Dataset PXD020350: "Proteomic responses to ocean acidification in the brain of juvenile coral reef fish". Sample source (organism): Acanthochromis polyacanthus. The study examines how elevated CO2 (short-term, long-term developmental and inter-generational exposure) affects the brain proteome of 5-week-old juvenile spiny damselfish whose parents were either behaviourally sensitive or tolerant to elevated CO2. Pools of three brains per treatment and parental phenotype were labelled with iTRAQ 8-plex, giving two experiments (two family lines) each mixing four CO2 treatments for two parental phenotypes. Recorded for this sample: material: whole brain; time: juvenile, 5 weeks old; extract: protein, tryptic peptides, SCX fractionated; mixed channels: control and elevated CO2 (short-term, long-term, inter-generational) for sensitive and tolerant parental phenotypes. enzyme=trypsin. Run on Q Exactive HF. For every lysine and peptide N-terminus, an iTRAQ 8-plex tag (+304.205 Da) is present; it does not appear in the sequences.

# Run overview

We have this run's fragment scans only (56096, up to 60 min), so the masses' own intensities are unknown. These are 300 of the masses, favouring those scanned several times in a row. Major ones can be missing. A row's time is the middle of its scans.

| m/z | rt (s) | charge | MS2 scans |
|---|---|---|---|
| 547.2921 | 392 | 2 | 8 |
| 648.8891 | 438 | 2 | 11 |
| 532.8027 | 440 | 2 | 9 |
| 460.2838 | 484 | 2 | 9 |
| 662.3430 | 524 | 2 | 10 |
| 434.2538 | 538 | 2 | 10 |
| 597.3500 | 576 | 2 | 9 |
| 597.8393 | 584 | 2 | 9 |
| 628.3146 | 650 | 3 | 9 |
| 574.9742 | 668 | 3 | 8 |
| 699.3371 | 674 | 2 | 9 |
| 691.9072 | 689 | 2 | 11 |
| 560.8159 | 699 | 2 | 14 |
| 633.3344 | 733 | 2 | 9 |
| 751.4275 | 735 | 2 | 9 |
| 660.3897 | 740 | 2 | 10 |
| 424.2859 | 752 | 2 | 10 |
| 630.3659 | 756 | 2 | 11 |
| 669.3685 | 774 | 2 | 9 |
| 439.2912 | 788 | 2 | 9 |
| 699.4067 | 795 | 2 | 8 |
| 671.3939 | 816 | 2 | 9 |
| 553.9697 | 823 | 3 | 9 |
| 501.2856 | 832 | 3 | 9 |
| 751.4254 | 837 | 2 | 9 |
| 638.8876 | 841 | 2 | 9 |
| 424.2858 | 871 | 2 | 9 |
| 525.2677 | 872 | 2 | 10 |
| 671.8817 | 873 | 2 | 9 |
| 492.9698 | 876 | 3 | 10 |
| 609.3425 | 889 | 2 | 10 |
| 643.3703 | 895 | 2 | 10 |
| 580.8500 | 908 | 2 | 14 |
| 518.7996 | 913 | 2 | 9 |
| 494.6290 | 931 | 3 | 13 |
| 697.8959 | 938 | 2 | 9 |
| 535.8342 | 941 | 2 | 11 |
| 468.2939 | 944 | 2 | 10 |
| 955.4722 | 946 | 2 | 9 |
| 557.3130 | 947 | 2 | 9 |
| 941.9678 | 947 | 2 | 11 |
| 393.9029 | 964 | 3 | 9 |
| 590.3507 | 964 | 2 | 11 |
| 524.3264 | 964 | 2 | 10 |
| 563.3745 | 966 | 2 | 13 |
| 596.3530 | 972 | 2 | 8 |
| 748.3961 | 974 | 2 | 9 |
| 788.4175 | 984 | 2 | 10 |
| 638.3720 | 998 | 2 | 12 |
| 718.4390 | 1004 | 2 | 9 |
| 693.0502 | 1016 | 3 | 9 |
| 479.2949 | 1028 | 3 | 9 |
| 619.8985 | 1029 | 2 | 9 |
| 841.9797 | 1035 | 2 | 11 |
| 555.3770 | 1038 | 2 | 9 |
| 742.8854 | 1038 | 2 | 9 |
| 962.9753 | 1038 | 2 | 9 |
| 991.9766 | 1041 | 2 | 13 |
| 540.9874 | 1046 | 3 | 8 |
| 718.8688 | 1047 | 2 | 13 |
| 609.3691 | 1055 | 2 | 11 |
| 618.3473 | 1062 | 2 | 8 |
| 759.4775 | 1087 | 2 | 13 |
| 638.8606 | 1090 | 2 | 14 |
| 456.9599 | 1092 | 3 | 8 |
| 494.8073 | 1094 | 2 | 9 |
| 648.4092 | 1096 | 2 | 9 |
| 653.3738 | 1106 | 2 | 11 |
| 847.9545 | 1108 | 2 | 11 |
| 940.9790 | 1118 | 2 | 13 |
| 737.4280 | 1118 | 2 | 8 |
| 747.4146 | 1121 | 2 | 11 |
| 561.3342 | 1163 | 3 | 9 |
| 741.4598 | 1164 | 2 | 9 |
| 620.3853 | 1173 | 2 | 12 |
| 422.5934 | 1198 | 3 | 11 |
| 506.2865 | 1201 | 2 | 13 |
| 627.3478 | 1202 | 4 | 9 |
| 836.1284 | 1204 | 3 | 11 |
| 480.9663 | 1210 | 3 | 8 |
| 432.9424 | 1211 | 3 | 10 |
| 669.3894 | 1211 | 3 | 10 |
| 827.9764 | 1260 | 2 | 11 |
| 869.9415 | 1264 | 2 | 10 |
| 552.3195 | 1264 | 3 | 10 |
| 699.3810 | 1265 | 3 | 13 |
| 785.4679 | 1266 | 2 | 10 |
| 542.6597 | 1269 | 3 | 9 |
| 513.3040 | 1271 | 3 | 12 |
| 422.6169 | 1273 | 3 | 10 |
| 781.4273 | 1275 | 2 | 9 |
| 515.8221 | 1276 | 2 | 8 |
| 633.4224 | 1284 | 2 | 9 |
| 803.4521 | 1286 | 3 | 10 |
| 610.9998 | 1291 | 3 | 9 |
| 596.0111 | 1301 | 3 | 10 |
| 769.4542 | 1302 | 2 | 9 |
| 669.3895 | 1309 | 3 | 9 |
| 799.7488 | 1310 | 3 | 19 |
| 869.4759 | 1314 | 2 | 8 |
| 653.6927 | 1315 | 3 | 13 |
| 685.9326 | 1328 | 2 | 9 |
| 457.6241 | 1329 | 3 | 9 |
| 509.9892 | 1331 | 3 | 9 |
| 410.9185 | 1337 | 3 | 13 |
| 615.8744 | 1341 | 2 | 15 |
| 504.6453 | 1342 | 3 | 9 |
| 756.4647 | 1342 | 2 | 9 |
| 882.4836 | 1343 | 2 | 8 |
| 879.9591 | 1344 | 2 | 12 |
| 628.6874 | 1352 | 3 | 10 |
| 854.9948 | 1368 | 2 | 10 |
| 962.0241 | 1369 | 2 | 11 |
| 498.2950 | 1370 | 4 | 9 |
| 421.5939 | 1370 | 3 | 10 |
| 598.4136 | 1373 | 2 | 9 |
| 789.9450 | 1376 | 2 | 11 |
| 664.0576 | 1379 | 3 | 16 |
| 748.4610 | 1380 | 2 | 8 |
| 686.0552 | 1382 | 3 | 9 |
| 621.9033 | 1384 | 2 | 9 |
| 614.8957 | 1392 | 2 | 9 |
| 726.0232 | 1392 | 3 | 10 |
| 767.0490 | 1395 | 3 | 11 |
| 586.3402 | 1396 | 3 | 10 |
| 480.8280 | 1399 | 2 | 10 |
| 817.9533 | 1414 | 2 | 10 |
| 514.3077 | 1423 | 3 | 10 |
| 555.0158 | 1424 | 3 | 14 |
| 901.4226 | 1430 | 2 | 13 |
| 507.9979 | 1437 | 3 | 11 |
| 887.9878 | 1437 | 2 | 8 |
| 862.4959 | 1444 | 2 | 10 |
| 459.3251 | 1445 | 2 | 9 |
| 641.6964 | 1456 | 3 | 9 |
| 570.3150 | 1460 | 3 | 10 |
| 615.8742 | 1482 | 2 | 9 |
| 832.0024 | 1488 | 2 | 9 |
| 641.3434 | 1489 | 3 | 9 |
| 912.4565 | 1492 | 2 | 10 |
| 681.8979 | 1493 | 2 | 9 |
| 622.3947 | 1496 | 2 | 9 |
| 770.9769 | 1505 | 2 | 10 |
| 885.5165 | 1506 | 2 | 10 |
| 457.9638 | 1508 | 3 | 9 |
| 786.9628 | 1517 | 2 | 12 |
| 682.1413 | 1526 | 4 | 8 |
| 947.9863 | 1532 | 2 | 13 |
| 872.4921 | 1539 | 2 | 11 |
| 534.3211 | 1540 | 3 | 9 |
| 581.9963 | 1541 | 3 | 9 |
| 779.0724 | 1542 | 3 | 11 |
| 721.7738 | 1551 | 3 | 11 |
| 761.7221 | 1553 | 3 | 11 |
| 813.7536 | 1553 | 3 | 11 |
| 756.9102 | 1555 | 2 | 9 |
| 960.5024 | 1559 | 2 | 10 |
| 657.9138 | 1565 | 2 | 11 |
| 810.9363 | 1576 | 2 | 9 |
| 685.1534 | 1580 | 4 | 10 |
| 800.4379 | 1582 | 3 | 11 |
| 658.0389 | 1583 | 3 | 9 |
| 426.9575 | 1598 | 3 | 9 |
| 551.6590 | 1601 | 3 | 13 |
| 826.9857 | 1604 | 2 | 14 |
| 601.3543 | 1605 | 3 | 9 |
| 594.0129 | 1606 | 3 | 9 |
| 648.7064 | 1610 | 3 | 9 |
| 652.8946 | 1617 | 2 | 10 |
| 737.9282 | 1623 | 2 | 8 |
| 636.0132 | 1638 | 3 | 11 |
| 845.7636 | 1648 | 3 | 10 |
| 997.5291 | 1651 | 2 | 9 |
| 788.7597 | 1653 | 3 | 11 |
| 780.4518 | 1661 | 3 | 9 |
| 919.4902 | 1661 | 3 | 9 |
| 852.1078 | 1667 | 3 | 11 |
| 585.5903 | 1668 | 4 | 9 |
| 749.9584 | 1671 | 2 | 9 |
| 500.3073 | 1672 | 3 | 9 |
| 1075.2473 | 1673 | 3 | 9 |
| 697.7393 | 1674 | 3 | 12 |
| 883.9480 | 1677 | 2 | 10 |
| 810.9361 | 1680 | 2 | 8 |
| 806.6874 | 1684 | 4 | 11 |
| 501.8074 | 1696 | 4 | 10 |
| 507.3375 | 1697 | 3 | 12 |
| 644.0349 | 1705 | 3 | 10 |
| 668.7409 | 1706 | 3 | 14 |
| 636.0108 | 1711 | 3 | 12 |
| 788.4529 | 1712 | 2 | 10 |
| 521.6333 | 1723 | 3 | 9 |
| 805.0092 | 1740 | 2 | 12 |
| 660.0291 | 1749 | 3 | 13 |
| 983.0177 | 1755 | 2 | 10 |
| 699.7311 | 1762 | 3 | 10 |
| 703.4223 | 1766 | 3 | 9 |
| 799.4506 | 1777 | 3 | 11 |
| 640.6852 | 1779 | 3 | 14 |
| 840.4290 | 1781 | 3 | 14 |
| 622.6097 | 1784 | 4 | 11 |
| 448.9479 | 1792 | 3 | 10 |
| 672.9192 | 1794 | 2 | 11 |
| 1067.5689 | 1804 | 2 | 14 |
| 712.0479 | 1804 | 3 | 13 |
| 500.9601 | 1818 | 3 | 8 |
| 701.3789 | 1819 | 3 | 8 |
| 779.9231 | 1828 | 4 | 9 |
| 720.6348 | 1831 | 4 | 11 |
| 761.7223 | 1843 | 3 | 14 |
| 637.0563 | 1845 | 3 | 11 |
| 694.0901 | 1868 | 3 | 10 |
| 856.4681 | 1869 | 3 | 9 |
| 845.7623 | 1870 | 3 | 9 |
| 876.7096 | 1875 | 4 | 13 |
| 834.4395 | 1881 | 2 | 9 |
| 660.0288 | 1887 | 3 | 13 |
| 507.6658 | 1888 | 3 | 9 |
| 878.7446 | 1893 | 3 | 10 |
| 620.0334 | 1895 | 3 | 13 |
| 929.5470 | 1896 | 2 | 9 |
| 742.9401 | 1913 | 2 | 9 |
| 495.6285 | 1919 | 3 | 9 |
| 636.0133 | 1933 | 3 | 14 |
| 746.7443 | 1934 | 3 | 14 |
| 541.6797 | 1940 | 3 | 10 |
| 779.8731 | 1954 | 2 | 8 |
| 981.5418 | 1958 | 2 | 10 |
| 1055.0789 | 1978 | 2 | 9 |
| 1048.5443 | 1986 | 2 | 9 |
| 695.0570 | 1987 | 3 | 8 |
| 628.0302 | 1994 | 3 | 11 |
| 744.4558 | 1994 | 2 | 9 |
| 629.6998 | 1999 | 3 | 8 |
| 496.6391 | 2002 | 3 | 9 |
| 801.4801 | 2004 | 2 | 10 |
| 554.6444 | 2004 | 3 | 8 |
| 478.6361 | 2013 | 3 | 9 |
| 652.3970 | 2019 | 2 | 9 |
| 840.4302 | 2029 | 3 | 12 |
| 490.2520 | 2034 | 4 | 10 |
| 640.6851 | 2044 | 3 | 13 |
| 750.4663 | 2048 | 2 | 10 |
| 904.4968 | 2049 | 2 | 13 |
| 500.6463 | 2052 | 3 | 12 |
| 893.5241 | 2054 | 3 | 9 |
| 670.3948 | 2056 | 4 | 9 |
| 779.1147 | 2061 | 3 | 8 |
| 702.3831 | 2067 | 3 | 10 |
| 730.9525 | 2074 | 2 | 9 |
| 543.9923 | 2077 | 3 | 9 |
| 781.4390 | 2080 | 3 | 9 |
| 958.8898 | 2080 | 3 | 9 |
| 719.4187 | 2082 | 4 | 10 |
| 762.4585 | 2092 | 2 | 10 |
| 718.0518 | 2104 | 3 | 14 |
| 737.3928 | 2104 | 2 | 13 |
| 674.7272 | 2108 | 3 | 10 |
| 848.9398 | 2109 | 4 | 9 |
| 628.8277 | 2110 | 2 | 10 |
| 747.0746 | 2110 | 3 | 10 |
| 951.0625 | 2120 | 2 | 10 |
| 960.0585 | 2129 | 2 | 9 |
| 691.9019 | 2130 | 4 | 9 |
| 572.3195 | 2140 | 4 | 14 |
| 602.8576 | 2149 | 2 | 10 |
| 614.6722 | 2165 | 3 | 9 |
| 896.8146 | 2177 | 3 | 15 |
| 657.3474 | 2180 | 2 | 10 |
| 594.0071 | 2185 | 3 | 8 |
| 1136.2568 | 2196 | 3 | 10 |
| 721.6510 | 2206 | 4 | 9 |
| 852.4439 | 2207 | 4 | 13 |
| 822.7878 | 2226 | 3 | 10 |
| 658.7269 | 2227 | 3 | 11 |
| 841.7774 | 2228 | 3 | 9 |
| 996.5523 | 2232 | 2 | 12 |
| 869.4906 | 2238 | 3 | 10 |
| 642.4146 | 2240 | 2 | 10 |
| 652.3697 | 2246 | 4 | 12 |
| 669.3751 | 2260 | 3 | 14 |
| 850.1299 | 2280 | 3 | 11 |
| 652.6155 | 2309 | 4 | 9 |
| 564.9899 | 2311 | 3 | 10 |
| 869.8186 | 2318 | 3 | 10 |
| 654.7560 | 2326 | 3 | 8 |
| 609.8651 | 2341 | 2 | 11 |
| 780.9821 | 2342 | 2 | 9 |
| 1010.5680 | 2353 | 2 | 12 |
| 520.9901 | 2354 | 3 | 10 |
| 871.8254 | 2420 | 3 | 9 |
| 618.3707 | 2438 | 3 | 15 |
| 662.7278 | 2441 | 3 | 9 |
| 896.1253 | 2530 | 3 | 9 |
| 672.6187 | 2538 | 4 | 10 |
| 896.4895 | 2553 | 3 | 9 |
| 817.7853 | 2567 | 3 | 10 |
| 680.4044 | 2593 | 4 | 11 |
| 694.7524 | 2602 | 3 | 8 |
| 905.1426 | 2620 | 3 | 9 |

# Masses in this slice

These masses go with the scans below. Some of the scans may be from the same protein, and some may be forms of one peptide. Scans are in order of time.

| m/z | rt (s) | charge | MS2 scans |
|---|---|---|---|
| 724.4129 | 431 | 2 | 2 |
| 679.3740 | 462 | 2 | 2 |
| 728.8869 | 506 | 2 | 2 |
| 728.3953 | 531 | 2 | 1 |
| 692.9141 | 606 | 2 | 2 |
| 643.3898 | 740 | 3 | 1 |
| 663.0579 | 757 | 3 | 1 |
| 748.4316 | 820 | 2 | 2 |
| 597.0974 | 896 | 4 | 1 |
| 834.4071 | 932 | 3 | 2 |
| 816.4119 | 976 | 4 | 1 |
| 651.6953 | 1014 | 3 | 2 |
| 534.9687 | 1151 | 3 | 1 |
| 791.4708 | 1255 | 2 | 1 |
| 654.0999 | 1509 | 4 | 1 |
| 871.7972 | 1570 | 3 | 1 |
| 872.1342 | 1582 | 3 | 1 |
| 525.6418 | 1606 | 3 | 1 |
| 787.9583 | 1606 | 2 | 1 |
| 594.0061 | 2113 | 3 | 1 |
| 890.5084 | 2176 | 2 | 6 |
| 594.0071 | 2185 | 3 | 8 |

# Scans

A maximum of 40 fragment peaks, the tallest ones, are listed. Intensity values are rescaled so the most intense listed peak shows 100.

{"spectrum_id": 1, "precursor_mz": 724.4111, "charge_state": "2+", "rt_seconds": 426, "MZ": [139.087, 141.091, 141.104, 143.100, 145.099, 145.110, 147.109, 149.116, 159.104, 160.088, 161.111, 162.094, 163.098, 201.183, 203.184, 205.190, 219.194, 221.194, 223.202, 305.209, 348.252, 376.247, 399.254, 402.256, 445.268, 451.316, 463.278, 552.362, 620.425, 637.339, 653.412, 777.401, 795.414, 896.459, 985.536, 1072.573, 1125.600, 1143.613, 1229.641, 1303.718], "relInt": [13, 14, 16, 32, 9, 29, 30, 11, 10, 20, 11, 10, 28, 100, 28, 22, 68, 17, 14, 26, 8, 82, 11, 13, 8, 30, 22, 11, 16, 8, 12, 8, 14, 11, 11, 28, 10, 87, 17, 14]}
Matched peaks:
376.247	b1
451.316	y1
1072.573	y8
305.209	intact tag
463.278	b2
795.414	b6
653.412	y3
985.536	y7
552.362	y2
896.459	b7
348.252	a1
637.339	b4
445.268	b2-H2O
777.401	b6-H2O
Assignment: ASSSSATTK 99%
From: Si:ch211-137a8.4 (A0A3Q1GQ58)

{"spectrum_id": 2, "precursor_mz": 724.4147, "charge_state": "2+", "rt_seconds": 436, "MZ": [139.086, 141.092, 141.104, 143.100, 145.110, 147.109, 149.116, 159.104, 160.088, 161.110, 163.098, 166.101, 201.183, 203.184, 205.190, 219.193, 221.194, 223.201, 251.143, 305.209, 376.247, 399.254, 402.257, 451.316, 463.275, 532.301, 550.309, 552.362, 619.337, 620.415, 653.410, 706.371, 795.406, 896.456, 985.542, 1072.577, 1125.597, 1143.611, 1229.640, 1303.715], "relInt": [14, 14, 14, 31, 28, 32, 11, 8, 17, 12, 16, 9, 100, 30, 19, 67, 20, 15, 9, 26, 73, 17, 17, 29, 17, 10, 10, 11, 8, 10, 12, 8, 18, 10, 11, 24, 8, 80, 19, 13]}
Same precursor as scan 1 and at about the same time. The peaks in common include scan 1's b2, b6, b7, y1, y2, y3, y7 and y8.
Matched peaks:
376.247	b1
451.316	y1
305.209	intact tag
1072.577	y8
795.406	b6
463.275	b2
653.410	y3
985.542	y7
552.362	y2
896.456	b7
532.301	b3-H2O
550.309	b3
619.337	b4-H2O
706.371	b5-H2O
Assignment: ASSSSATTK 99%
From: Si:ch211-137a8.4 (A0A3Q1GQ58)

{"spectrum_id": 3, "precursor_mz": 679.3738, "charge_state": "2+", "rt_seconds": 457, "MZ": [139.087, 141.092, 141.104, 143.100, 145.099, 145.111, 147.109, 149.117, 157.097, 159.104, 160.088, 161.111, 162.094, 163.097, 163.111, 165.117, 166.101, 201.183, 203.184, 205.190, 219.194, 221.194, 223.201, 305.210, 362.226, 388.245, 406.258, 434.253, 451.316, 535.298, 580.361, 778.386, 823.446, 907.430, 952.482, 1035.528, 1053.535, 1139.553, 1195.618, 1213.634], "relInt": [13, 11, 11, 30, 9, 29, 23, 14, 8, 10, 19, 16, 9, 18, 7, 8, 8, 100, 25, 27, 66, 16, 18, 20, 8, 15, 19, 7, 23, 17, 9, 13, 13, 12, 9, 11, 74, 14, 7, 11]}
Matched peaks:
451.316	y1
305.210	intact tag
406.258	b1
535.298	b2
823.446	y5
778.386	b5
907.430	b6
952.482	y6
580.361	y2
Assignment: TEGGEEK 90%
From: Si:ch211-137a8.4 (A0A3Q1GQ58)

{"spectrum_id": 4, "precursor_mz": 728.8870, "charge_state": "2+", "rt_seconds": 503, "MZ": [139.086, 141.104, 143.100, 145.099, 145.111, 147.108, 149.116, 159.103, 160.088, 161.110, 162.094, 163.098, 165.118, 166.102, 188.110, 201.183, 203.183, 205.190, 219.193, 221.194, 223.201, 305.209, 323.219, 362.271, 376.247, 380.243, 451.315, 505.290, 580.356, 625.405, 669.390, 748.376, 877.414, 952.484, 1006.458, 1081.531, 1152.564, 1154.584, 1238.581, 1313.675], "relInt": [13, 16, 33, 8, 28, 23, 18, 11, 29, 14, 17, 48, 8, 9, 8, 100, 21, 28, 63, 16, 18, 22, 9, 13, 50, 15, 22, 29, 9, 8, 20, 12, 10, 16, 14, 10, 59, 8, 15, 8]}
Matched peaks:
376.247	b1
505.290	b2
305.209	intact tag
451.315	y1
952.484	y6
1006.458	b7
748.376	b5
877.414	b6
1081.531	y7
580.356	y2
Assignment: AEGGEEEK 99%
From: Si:ch211-137a8.4 (A0A3Q1GQ58)

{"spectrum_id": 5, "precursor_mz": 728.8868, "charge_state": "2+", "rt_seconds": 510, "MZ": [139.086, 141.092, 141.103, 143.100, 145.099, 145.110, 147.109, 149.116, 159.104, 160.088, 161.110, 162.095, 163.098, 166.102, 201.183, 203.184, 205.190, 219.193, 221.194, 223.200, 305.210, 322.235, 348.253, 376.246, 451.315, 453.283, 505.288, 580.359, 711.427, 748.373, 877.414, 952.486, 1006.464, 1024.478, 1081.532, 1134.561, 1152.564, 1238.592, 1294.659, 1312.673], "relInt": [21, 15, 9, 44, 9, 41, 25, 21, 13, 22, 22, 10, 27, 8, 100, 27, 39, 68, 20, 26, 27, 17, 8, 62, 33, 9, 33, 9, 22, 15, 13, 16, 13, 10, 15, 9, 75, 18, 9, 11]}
Same precursor as scan 4 and at about the same time. Recurring here: scan 4's b2, b5, b6, b7, y1, y2, y6 and y7.
Matched peaks:
376.246	b1
505.288	b2
451.315	y1
305.210	intact tag
952.486	y6
1081.532	y7
748.373	b5
877.414	b6
1006.464	b7
580.359	y2
348.253	a1
Assignment: AEGGEEEK 99%
From: Si:ch211-137a8.4 (A0A3Q1GQ58)

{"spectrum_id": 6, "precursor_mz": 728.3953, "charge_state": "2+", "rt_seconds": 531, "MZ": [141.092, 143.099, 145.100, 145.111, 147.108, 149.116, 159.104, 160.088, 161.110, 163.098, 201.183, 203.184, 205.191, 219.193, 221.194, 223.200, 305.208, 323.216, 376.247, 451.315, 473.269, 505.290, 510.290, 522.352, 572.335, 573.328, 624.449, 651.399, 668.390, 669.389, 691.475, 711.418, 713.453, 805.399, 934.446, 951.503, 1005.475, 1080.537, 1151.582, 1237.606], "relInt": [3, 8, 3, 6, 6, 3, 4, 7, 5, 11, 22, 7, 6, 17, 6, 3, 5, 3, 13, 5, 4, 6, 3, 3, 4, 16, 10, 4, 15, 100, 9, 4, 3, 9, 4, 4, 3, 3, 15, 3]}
Matched peaks:
376.247	b1
805.399	b6
505.290	b2
451.315	y1
651.399	y3
934.446	b7
951.503	y7
522.352	y2
1080.537	y8
1005.475	b8
Assignment: AEGGADEAK 90%
From: Si:ch211-137a8.4 (A0A3Q1GQ58)

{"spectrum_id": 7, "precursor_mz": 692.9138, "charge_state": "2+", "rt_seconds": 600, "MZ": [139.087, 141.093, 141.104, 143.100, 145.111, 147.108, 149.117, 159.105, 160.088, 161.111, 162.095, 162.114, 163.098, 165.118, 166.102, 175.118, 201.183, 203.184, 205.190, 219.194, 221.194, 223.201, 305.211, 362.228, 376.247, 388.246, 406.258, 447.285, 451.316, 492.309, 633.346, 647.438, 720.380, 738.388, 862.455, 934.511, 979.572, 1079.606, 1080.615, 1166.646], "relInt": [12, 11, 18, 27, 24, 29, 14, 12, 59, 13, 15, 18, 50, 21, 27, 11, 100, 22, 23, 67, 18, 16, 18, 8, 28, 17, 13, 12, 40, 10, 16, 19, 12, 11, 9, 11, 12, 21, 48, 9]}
Matched peaks:
451.316	y1
647.438	y3
305.211	intact tag
633.346	b4-H2O
406.258	b1
720.380	b5-H2O
979.572	y7
934.511	b7
738.388	b5
Assignment: TTGSSPVK 90%
From: Si:ch211-137a8.4 (A0A3Q1GQ58)

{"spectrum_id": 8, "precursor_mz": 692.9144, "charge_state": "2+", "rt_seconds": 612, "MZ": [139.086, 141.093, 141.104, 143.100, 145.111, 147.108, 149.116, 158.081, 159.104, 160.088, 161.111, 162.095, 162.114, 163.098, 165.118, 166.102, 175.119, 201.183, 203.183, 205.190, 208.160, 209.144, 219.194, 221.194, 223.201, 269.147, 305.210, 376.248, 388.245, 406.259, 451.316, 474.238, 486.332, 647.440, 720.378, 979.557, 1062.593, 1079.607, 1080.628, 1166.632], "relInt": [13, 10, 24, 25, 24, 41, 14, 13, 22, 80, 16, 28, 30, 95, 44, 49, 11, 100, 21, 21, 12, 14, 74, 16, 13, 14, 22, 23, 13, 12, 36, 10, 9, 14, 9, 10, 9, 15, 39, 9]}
The same precursor as scan 7 and at about the same time. Shared peaks include scan 7's b1, y1, y3 and y7.
Matched peaks:
451.316	y1
305.210	intact tag
647.440	y3
406.259	b1
979.557	y7
720.378	b5-H2O
Assignment: TTGSSPVK 90%
From: Si:ch211-137a8.4 (A0A3Q1GQ58)

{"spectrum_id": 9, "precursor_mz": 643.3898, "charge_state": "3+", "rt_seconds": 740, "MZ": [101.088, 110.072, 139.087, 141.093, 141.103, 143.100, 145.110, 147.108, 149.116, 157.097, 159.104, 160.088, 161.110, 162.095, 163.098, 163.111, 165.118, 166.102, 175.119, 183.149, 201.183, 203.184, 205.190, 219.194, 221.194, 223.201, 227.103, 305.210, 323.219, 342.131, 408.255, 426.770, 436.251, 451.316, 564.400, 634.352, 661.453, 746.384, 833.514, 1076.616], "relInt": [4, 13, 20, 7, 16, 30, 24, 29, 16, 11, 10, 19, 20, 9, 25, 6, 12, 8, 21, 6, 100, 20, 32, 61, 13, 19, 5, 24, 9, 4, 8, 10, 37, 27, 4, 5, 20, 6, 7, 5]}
Matched peaks:
451.316	y1
305.210	intact tag
661.453	y3
426.770	b2^2
634.352	b7^2
1076.616	y8
564.400	y2
Assignment: KDGAASEPLK 90%
From: Si:ch211-137a8.4 (A0A3Q1GQ58)

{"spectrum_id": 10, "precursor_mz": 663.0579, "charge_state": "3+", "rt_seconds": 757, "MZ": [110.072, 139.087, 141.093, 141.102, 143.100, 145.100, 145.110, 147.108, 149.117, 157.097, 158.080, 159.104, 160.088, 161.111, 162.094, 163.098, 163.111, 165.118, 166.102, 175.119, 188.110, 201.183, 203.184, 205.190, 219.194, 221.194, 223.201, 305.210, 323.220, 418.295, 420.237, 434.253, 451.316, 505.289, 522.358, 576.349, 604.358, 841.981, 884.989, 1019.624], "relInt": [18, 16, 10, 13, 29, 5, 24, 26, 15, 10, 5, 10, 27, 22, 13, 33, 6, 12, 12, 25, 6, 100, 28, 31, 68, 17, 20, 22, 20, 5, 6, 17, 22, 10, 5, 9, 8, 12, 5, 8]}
Matched peaks:
451.316	y1
305.210	intact tag
434.253	b1
505.289	b2
576.349	b5^2
604.358	b3
1019.624	b4-NH3
522.358	y2
Assignment: EAVKDEANAK 90%
From: Si:ch211-137a8.4 (A0A3Q1GQ58)

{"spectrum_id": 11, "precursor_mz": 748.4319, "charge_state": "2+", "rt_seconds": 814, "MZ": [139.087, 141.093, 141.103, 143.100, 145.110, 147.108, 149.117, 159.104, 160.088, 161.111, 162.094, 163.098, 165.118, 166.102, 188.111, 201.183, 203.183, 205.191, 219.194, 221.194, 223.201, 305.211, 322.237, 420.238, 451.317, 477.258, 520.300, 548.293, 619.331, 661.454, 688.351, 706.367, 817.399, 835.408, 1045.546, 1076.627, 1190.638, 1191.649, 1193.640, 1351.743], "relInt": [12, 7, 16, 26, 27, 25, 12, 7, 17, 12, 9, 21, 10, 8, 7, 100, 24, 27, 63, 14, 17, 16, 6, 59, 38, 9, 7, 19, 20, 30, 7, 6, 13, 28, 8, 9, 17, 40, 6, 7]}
Against scan 9, the neutral mass is about 432.30 Da lighter. Shared peaks include that scan's y1, y3 and y8.
Matched peaks:
420.238	b1
451.317	y1
661.454	y3
835.408	b6
619.331	b4
548.293	b3
305.211	intact tag
817.399	b6-H2O
1076.627	y8
477.258	b2
1045.546	b8
688.351	b5-H2O
520.300	a3
706.367	b5
Assignment: DGAASEPLK 99%
From: Si:ch211-137a8.4 (A0A3Q1GQ58)

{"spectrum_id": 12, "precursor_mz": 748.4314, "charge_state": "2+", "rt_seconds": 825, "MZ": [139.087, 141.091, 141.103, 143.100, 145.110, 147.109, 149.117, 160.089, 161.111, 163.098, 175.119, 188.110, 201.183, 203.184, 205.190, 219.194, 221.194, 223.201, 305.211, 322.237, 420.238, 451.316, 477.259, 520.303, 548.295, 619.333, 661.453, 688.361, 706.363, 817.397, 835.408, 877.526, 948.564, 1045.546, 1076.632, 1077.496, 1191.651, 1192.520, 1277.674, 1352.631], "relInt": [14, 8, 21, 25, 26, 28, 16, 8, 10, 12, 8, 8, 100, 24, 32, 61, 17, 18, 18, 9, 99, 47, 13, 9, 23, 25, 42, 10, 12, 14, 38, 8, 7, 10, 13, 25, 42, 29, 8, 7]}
Same precursor as scan 11 and at about the same time. The peaks in common include scan 11's b2, b3, b4, b5, b6, b8, y1 and y3.
Matched peaks:
420.238	b1
451.316	y1
661.453	y3
835.408	b6
619.333	b4
548.295	b3
305.211	intact tag
817.397	b6-H2O
477.259	b2
706.363	b5
1045.546	b8
520.303	a3
877.526	y5
948.564	y6
Assignment: DGAASEPLK 99%
From: Si:ch211-137a8.4 (A0A3Q1GQ58)

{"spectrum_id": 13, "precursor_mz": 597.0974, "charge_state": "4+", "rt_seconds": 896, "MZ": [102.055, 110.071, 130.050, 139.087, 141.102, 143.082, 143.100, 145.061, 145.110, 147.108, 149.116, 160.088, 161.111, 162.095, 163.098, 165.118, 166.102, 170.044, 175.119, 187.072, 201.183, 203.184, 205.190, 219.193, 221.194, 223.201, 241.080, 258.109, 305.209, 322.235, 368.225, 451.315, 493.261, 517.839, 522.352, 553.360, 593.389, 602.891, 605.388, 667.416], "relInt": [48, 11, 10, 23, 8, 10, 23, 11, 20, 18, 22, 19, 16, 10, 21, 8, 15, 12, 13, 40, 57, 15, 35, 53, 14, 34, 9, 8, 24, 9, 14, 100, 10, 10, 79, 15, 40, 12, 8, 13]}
Matched peaks:
451.315	y1
522.352	y2
102.055	immonium E
593.389	y3
305.209	intact tag
553.360	b5^2
667.416	b7^2
602.891	b6^2
517.839	b4^2
258.109	GEA internal
Assignment: KTPVAVEEGSGEAAK 99%
From: Si:ch211-137a8.4 (A0A3Q1GQ58)

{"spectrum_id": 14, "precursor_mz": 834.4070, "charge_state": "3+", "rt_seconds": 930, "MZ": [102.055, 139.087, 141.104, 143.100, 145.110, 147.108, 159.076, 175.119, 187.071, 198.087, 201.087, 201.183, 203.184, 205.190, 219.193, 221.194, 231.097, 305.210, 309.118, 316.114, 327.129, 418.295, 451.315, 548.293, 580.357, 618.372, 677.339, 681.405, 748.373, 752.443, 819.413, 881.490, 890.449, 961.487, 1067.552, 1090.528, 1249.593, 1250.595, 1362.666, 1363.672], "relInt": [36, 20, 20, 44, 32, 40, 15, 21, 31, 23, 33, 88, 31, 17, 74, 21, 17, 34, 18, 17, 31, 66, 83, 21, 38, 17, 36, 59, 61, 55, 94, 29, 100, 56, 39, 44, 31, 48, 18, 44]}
Matched peaks:
890.449	b7
819.413	b6
451.315	y1
748.373	b5
681.405	y3
961.487	b8
752.443	y4
1090.528	b9
1067.552	y7
580.357	y2
677.339	b4
102.055	immonium E
305.210	intact tag
201.087	EA internal
187.071	GE internal
881.490	y5
548.293	b3
231.097	TE internal
316.114	GEE internal
159.076	GT internal
Assignment: GGEEAAAAEGGTEGEEATEK 99%
From: Si:ch211-137a8.4 (A0A3Q1GQ58)

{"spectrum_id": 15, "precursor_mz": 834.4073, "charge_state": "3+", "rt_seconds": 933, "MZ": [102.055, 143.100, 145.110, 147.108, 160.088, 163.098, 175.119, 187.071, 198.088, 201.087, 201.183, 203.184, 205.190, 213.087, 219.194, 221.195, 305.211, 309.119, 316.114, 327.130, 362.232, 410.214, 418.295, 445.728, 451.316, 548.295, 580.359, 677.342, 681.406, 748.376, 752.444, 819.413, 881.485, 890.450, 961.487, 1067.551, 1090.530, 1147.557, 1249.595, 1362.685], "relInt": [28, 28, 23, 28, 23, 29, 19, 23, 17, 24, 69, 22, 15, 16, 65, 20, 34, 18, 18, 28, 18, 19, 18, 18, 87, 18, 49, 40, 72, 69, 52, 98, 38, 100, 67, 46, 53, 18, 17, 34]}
Same precursor as scan 14 and at about the same time. The peaks in common include that scan's b8, b9, y1, y2, y3, y4, y5 and y7.
Matched peaks:
890.450	b7
819.413	b6
451.316	y1
681.406	y3
748.376	b5
961.487	b8
1090.530	b9
752.444	y4
580.359	y2
1067.551	y7
677.342	b4
881.485	y5
305.211	intact tag
102.055	immonium E
201.087	EA internal
187.071	GE internal
362.232	b1
548.295	b3
316.114	GEE internal
1147.557	b10
Assignment: GGEEAAAAEGGTEGEEATEK 99%
From: Si:ch211-137a8.4 (A0A3Q1GQ58)

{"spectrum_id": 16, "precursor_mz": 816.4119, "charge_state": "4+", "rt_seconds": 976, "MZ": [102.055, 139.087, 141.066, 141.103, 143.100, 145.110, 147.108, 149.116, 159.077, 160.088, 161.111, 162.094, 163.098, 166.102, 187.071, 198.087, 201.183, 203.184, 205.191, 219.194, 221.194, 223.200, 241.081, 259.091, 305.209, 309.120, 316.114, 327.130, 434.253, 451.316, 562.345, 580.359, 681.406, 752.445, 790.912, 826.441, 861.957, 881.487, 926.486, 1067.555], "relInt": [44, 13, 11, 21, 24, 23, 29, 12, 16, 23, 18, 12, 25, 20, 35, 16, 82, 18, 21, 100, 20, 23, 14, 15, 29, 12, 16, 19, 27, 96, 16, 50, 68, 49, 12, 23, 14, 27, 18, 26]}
Against scan 15, the neutral mass is about 761.42 Da heavier. The peaks in common include scan 15's y1, y2, y3, y4, y5 and y7.
Matched peaks:
451.316	y1
681.406	y3
580.359	y2
752.445	y4
102.055	immonium E
434.253	b1
881.487	y5
1067.555	y7
826.441	b11^2
926.486	b13^2
562.345	y2-H2O
316.114	GEE internal
861.957	b12^2
790.912	b10^2
Assignment: EAEKGGEEAAAAEGGTEGEEATEK 90%
From: Si:ch211-137a8.4 (A0A3Q1GQ58)

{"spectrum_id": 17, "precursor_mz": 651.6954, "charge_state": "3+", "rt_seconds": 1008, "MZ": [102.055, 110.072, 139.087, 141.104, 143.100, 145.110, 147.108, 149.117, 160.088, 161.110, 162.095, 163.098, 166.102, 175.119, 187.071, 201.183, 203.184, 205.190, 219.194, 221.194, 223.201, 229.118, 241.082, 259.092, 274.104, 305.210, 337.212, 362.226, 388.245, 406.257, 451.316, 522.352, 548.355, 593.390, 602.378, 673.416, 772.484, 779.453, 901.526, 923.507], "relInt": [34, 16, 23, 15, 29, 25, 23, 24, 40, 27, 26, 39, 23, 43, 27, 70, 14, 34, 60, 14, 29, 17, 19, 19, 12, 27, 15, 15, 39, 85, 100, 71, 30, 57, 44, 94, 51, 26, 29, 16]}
Relative to scan 13, the neutral mass is about 432.30 Da lighter. Recurring here: that scan's y1, y2 and y3.
Matched peaks:
451.316	y1
673.416	b4
406.257	b1
522.352	y2
593.390	y3
772.484	b5
602.378	b3
102.055	immonium E
901.526	b6
305.210	intact tag
187.071	EG internal
779.453	y5
241.082	EE-H2O internal
259.092	EE internal
229.118	VE internal
923.507	y7
274.104	EGS internal
Assignment: TPVAVEEGSGEAAK 99%
From: Si:ch211-137a8.4 (A0A3Q1GQ58)

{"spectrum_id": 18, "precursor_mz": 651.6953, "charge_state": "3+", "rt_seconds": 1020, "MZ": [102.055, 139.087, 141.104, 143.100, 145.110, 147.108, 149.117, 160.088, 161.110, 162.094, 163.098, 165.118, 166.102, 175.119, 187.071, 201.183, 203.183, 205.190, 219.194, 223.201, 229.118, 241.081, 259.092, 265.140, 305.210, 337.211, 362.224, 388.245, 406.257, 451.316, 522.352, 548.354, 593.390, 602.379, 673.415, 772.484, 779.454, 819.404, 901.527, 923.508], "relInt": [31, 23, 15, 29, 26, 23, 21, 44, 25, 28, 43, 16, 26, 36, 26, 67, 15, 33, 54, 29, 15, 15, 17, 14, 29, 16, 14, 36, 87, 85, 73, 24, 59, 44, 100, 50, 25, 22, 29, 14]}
Same precursor as scan 17 and at about the same time. Shared peaks include scan 17's b4, b5, b6, y1, y2, y3, y5 and y7.
Matched peaks:
673.415	b4
406.257	b1
451.316	y1
522.352	y2
593.390	y3
772.484	b5
602.379	b3
102.055	immonium E
305.210	intact tag
901.527	b6
187.071	EG internal
779.454	y5
259.092	EE internal
241.081	EE-H2O internal
229.118	VE internal
923.508	y7
Assignment: TPVAVEEGSGEAAK 99%
From: Si:ch211-137a8.4 (A0A3Q1GQ58)

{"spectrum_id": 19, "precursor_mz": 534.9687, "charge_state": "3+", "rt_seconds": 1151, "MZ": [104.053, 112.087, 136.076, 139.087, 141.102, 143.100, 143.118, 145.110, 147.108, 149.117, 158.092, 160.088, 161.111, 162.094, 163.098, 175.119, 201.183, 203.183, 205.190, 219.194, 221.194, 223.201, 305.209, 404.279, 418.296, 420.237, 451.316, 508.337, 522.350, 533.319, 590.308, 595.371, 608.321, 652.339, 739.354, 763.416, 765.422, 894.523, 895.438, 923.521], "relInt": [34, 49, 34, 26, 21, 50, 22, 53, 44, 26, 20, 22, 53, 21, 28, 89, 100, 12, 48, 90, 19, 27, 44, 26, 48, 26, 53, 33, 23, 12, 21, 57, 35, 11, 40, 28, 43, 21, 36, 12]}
Matched peaks:
595.371	y3
451.316	y1
305.209	intact tag
739.354	b4
895.438	b6
608.321	b3
104.053	immonium M
508.337	y2
420.237	b1
590.308	b3-H2O
Assignment: DTSMVGISGK 99%
From: Si:ch211-137a8.4 (A0A3Q1GQ58)

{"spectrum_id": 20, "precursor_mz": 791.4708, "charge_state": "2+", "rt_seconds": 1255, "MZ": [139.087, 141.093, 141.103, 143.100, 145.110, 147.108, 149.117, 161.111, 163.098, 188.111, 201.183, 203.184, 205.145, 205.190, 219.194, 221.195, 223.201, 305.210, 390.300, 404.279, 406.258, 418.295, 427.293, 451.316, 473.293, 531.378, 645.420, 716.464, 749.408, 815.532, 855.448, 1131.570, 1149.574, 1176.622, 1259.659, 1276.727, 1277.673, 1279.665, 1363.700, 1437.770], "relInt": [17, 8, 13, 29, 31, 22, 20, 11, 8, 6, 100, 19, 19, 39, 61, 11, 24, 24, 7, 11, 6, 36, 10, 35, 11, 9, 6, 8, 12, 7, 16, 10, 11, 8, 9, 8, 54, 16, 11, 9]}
Matched peaks:
418.295	b1
451.316	y1
305.210	intact tag
749.408	y4-H2O
531.378	b2
716.464	b4
815.532	b5
390.300	a1
645.420	b3
Assignment: IINAVNSDK 99%
From: Si:ch211-137a8.4 (A0A3Q1GQ58)

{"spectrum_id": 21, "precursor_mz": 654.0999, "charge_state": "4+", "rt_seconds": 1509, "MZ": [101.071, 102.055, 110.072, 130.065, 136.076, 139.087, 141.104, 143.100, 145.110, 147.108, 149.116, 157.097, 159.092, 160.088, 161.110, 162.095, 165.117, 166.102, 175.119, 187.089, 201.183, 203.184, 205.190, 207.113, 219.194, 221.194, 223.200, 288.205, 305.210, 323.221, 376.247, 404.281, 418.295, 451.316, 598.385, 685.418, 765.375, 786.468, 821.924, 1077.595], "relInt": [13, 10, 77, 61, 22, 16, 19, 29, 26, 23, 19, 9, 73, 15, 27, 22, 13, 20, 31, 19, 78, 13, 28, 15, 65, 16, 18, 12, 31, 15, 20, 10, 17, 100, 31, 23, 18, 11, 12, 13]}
Matched peaks:
451.316	y1
110.072	immonium H
159.092	immonium W
598.385	y2
305.210	intact tag
685.418	y3
376.247	b1
1077.595	b9
101.071	immonium Q
786.468	y4
102.055	immonium E
Assignment: ATGGGTVTQHANEIWTSFK 90%
From: Si:ch211-137a8.4 (A0A3Q1GQ58)

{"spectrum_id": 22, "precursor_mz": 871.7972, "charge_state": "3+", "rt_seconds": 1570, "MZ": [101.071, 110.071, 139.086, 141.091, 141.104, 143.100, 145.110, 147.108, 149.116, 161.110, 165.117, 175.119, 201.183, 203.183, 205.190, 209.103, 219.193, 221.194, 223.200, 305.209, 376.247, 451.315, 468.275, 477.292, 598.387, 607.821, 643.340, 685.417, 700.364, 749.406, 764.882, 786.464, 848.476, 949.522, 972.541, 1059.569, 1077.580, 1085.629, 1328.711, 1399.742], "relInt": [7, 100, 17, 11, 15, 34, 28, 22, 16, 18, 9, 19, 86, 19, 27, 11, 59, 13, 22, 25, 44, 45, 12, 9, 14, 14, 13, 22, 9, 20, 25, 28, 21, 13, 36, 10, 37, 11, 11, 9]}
Same neutral mass as scan 21, in a different charge state. Recurring here: that scan's b1, b9, y1, y2, y3 and y4.
Matched peaks:
110.071	immonium H
451.315	y1
376.247	b1
1077.580	b9
972.541	y5
786.464	y4
305.209	intact tag
764.882	b13^2
685.417	y3
848.476	b7
749.406	b6
598.387	y2
607.821	b10^2
643.340	b11^2
949.522	b8
209.103	HA internal
1085.629	y6
1328.711	y8
1059.569	b9-H2O
700.364	b12^2
477.292	b2
101.071	immonium Q
Assignment: ATGGGTVTQHANEIWTSFK 99%
From: Si:ch211-137a8.4 (A0A3Q1GQ58)

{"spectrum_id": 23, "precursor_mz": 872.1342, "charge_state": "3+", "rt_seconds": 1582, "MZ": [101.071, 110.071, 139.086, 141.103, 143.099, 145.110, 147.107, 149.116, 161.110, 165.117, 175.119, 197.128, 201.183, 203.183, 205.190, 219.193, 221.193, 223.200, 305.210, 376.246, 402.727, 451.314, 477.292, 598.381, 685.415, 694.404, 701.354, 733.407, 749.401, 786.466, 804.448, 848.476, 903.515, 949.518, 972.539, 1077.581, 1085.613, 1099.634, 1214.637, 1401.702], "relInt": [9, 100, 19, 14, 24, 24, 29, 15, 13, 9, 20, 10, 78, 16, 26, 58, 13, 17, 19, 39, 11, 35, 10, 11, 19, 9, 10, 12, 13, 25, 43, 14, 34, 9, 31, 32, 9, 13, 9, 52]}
Matched peaks:
110.071	immonium H
376.246	b1
451.314	y1
1077.581	b9
972.539	y5
786.466	y4
685.415	y3
305.210	intact tag
848.476	b7
749.401	b6
598.381	y2
477.292	b2
949.518	b8
1214.637	b10
101.071	immonium Q
1085.613	y6
Assignment: ATGGGTVTQHANEIWTSFK via the M+1 peak 95%
From: Si:ch211-137a8.4 (A0A3Q1GQ58)

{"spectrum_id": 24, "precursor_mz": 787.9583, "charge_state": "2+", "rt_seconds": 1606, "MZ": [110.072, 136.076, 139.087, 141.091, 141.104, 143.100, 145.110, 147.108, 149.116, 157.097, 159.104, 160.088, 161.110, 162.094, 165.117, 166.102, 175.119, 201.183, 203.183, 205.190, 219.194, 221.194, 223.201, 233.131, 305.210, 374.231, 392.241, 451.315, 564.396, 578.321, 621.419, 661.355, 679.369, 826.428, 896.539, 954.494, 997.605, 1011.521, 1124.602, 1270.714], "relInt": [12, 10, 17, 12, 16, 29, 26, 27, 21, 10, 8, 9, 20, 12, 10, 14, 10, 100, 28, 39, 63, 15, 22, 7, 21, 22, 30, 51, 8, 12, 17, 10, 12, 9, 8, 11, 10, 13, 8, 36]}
Matched peaks:
451.315	y1
392.241	b1
305.210	intact tag
621.419	y3
1011.521	b6
578.321	b2
679.369	b3
954.494	b5
997.605	y6
661.355	b3-H2O
826.428	b4
1124.602	b7
896.539	y5
564.396	y2
Assignment: SWTFQGLK 99%
From: Si:ch211-137a8.4 (A0A3Q1GQ58)

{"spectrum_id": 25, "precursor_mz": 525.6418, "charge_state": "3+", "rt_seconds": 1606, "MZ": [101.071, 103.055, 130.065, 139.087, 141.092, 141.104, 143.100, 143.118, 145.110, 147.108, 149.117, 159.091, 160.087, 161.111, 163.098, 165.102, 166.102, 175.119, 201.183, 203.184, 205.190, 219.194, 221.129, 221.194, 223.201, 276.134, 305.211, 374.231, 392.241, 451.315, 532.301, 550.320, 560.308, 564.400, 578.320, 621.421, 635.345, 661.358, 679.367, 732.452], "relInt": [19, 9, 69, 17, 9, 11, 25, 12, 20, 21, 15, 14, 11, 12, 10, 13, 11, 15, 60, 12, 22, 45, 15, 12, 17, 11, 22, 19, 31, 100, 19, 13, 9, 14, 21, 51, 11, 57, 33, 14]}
The same neutral mass as scan 24, at another charge and at about the same time. Shared peaks include that scan's b1, b2, b3, y1, y2 and y3.
Matched peaks:
451.315	y1
661.358	b3-H2O
621.421	y3
679.367	b3
392.241	b1
305.211	intact tag
578.320	b2
101.071	immonium Q
564.400	y2
159.091	immonium W
732.452	y4-NH3
550.320	a2
560.308	b2-H2O
Assignment: SWTFQGLK 99%
From: Si:ch211-137a8.4 (A0A3Q1GQ58)

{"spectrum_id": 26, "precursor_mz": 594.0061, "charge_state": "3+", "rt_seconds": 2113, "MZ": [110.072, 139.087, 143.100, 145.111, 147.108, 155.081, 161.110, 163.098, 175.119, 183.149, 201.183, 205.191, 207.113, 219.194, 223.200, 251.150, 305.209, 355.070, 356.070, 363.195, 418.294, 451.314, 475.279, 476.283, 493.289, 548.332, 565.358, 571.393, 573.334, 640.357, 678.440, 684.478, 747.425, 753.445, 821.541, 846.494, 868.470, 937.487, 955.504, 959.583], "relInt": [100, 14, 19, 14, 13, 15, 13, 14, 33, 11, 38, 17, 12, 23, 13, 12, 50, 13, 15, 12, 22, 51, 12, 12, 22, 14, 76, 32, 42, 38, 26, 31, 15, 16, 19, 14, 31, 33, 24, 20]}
Matched peaks:
565.358	y2
451.314	y1
305.209	intact tag
640.357	b3
937.487	b6-H2O
868.470	b5
678.440	y3
955.504	b6
493.289	b2
753.445	b4
548.332	y2-NH3
475.279	b2-H2O
Assignment: TSFLDSFLNK 99%
From: Si:ch211-137a8.4 (A0A3Q1GQ58)

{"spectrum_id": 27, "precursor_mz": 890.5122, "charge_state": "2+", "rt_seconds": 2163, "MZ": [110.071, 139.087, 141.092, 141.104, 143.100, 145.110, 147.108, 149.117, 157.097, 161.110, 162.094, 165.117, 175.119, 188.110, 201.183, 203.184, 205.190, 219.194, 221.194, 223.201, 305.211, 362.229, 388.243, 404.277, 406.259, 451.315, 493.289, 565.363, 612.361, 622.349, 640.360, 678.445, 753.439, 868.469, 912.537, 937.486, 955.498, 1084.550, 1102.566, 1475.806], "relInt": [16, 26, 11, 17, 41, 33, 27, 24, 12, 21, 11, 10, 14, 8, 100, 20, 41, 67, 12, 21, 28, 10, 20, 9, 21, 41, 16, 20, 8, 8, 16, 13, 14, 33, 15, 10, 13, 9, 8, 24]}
The same neutral mass as scan 26, at another charge. Shared peaks include that scan's b2, b3, b4, b5, b6, y1, y2 and y3.
Matched peaks:
451.315	y1
868.469	b5
305.211	intact tag
406.259	b1
565.363	y2
640.360	b3
493.289	b2
912.537	y5
753.439	b4
678.445	y3
955.498	b6
937.486	b6-H2O
1084.550	b7-H2O
1102.566	b7
612.361	a3
622.349	b3-H2O
Assignment: TSFLDSFLNK 99%
From: Si:ch211-137a8.4 (A0A3Q1GQ58)

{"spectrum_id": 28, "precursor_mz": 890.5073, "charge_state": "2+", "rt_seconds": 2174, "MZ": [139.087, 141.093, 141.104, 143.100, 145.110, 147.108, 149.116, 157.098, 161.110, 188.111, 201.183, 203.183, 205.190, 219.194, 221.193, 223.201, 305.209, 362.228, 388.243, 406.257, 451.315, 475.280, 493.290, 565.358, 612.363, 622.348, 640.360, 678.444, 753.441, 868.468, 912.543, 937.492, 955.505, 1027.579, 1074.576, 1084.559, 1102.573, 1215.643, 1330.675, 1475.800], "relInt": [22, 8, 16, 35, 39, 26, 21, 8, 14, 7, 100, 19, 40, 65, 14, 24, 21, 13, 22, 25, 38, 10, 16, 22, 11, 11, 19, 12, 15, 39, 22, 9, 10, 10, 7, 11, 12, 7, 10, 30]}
The same neutral mass as scan 26, in a different charge state. Recurring here: that scan's b2, b3, b4, b5, b6, y1, y2 and y3.
Matched peaks:
868.468	b5
451.315	y1
406.257	b1
912.543	y5
565.358	y2
305.209	intact tag
640.360	b3
493.290	b2
753.441	b4
1102.573	b7
678.444	y3
612.363	a3
622.348	b3-H2O
1084.559	b7-H2O
1027.579	y6
475.280	b2-H2O
955.505	b6
937.492	b6-H2O
1215.643	b8
1074.576	a7
Assignment: TSFLDSFLNK 99%
From: Si:ch211-137a8.4 (A0A3Q1GQ58)

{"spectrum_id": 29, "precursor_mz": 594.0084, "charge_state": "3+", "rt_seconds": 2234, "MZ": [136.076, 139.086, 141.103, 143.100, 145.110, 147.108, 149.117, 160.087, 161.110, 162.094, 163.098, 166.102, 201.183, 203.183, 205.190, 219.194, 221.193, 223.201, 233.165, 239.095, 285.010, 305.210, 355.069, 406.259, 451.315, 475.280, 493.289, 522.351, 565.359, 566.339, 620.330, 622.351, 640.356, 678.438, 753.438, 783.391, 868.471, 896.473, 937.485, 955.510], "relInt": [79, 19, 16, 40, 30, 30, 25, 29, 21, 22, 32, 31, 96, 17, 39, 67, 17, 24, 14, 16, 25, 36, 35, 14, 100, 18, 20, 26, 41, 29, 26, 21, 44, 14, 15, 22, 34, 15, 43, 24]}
The same neutral mass as scan 28, in a different charge state. Shared peaks include that scan's b2, b3, b4, b5, b6, y1, y2 and y3.
Matched peaks:
451.315	y1
640.356	b3
937.485	b6-H2O
565.359	y2
305.210	intact tag
868.471	b5
955.510	b6
622.351	b3-H2O
493.289	b2
475.280	b2-H2O
753.438	b4
406.259	b1
678.438	y3
Assignment: TSFLDSFLNK 99%
From: Si:ch211-137a8.4 (A0A3Q1GQ58)

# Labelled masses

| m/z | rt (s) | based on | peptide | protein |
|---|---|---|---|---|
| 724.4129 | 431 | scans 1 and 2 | ASSSSATTK | Si:ch211-137a8.4 (A0A3Q1GQ58) |
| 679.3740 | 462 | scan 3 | TEGGEEK | Si:ch211-137a8.4 (A0A3Q1GQ58) |
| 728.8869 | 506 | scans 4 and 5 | AEGGEEEK | Si:ch211-137a8.4 (A0A3Q1GQ58) |
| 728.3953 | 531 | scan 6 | AEGGADEAK | Si:ch211-137a8.4 (A0A3Q1GQ58) |
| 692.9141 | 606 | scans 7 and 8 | TTGSSPVK | Si:ch211-137a8.4 (A0A3Q1GQ58) |
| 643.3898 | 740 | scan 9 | KDGAASEPLK | Si:ch211-137a8.4 (A0A3Q1GQ58) |
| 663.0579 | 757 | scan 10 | EAVKDEANAK | Si:ch211-137a8.4 (A0A3Q1GQ58) |
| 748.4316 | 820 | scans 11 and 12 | DGAASEPLK | Si:ch211-137a8.4 (A0A3Q1GQ58) |
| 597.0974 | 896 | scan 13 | KTPVAVEEGSGEAAK | Si:ch211-137a8.4 (A0A3Q1GQ58) |
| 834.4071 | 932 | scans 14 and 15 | GGEEAAAAEGGTEGEEATEK | Si:ch211-137a8.4 (A0A3Q1GQ58) |
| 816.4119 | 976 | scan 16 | EAEKGGEEAAAAEGGTEGEEATEK | Si:ch211-137a8.4 (A0A3Q1GQ58) |
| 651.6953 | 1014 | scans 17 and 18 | TPVAVEEGSGEAAK | Si:ch211-137a8.4 (A0A3Q1GQ58) |
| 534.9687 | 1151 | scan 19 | DTSMVGISGK | Si:ch211-137a8.4 (A0A3Q1GQ58) |
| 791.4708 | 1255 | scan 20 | IINAVNSDK | Si:ch211-137a8.4 (A0A3Q1GQ58) |
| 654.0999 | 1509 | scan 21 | ATGGGTVTQHANEIWTSFK | Si:ch211-137a8.4 (A0A3Q1GQ58) |
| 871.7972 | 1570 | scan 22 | ATGGGTVTQHANEIWTSFK | Si:ch211-137a8.4 (A0A3Q1GQ58) |
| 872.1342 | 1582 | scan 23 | ATGGGTVTQHANEIWTSFK via the M+1 peak | Si:ch211-137a8.4 (A0A3Q1GQ58) |
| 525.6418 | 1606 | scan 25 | SWTFQGLK | Si:ch211-137a8.4 (A0A3Q1GQ58) |
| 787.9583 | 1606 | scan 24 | SWTFQGLK | Si:ch211-137a8.4 (A0A3Q1GQ58) |
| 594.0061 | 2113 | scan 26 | TSFLDSFLNK | Si:ch211-137a8.4 (A0A3Q1GQ58) |
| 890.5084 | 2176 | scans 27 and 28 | TSFLDSFLNK | Si:ch211-137a8.4 (A0A3Q1GQ58) |
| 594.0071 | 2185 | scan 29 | TSFLDSFLNK | Si:ch211-137a8.4 (A0A3Q1GQ58) |

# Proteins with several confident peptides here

- Scans 1, 2, 3, 4, 5, 6, 7, 8, 9, 10, 11, 12, 13, 14, 15, 16, 17, 18, 19, 20, 21, 22, 23, 24, 25, 26, 27, 28 and 29: 17 peptides of Si:ch211-137a8.4 (A0A3Q1GQ58). These scans cover residues 102-111, 136-159, 204-213, 258-266, 324-331, 333-342, 370-412, 535-549, 590-597 and 601-619 of its 624 residues.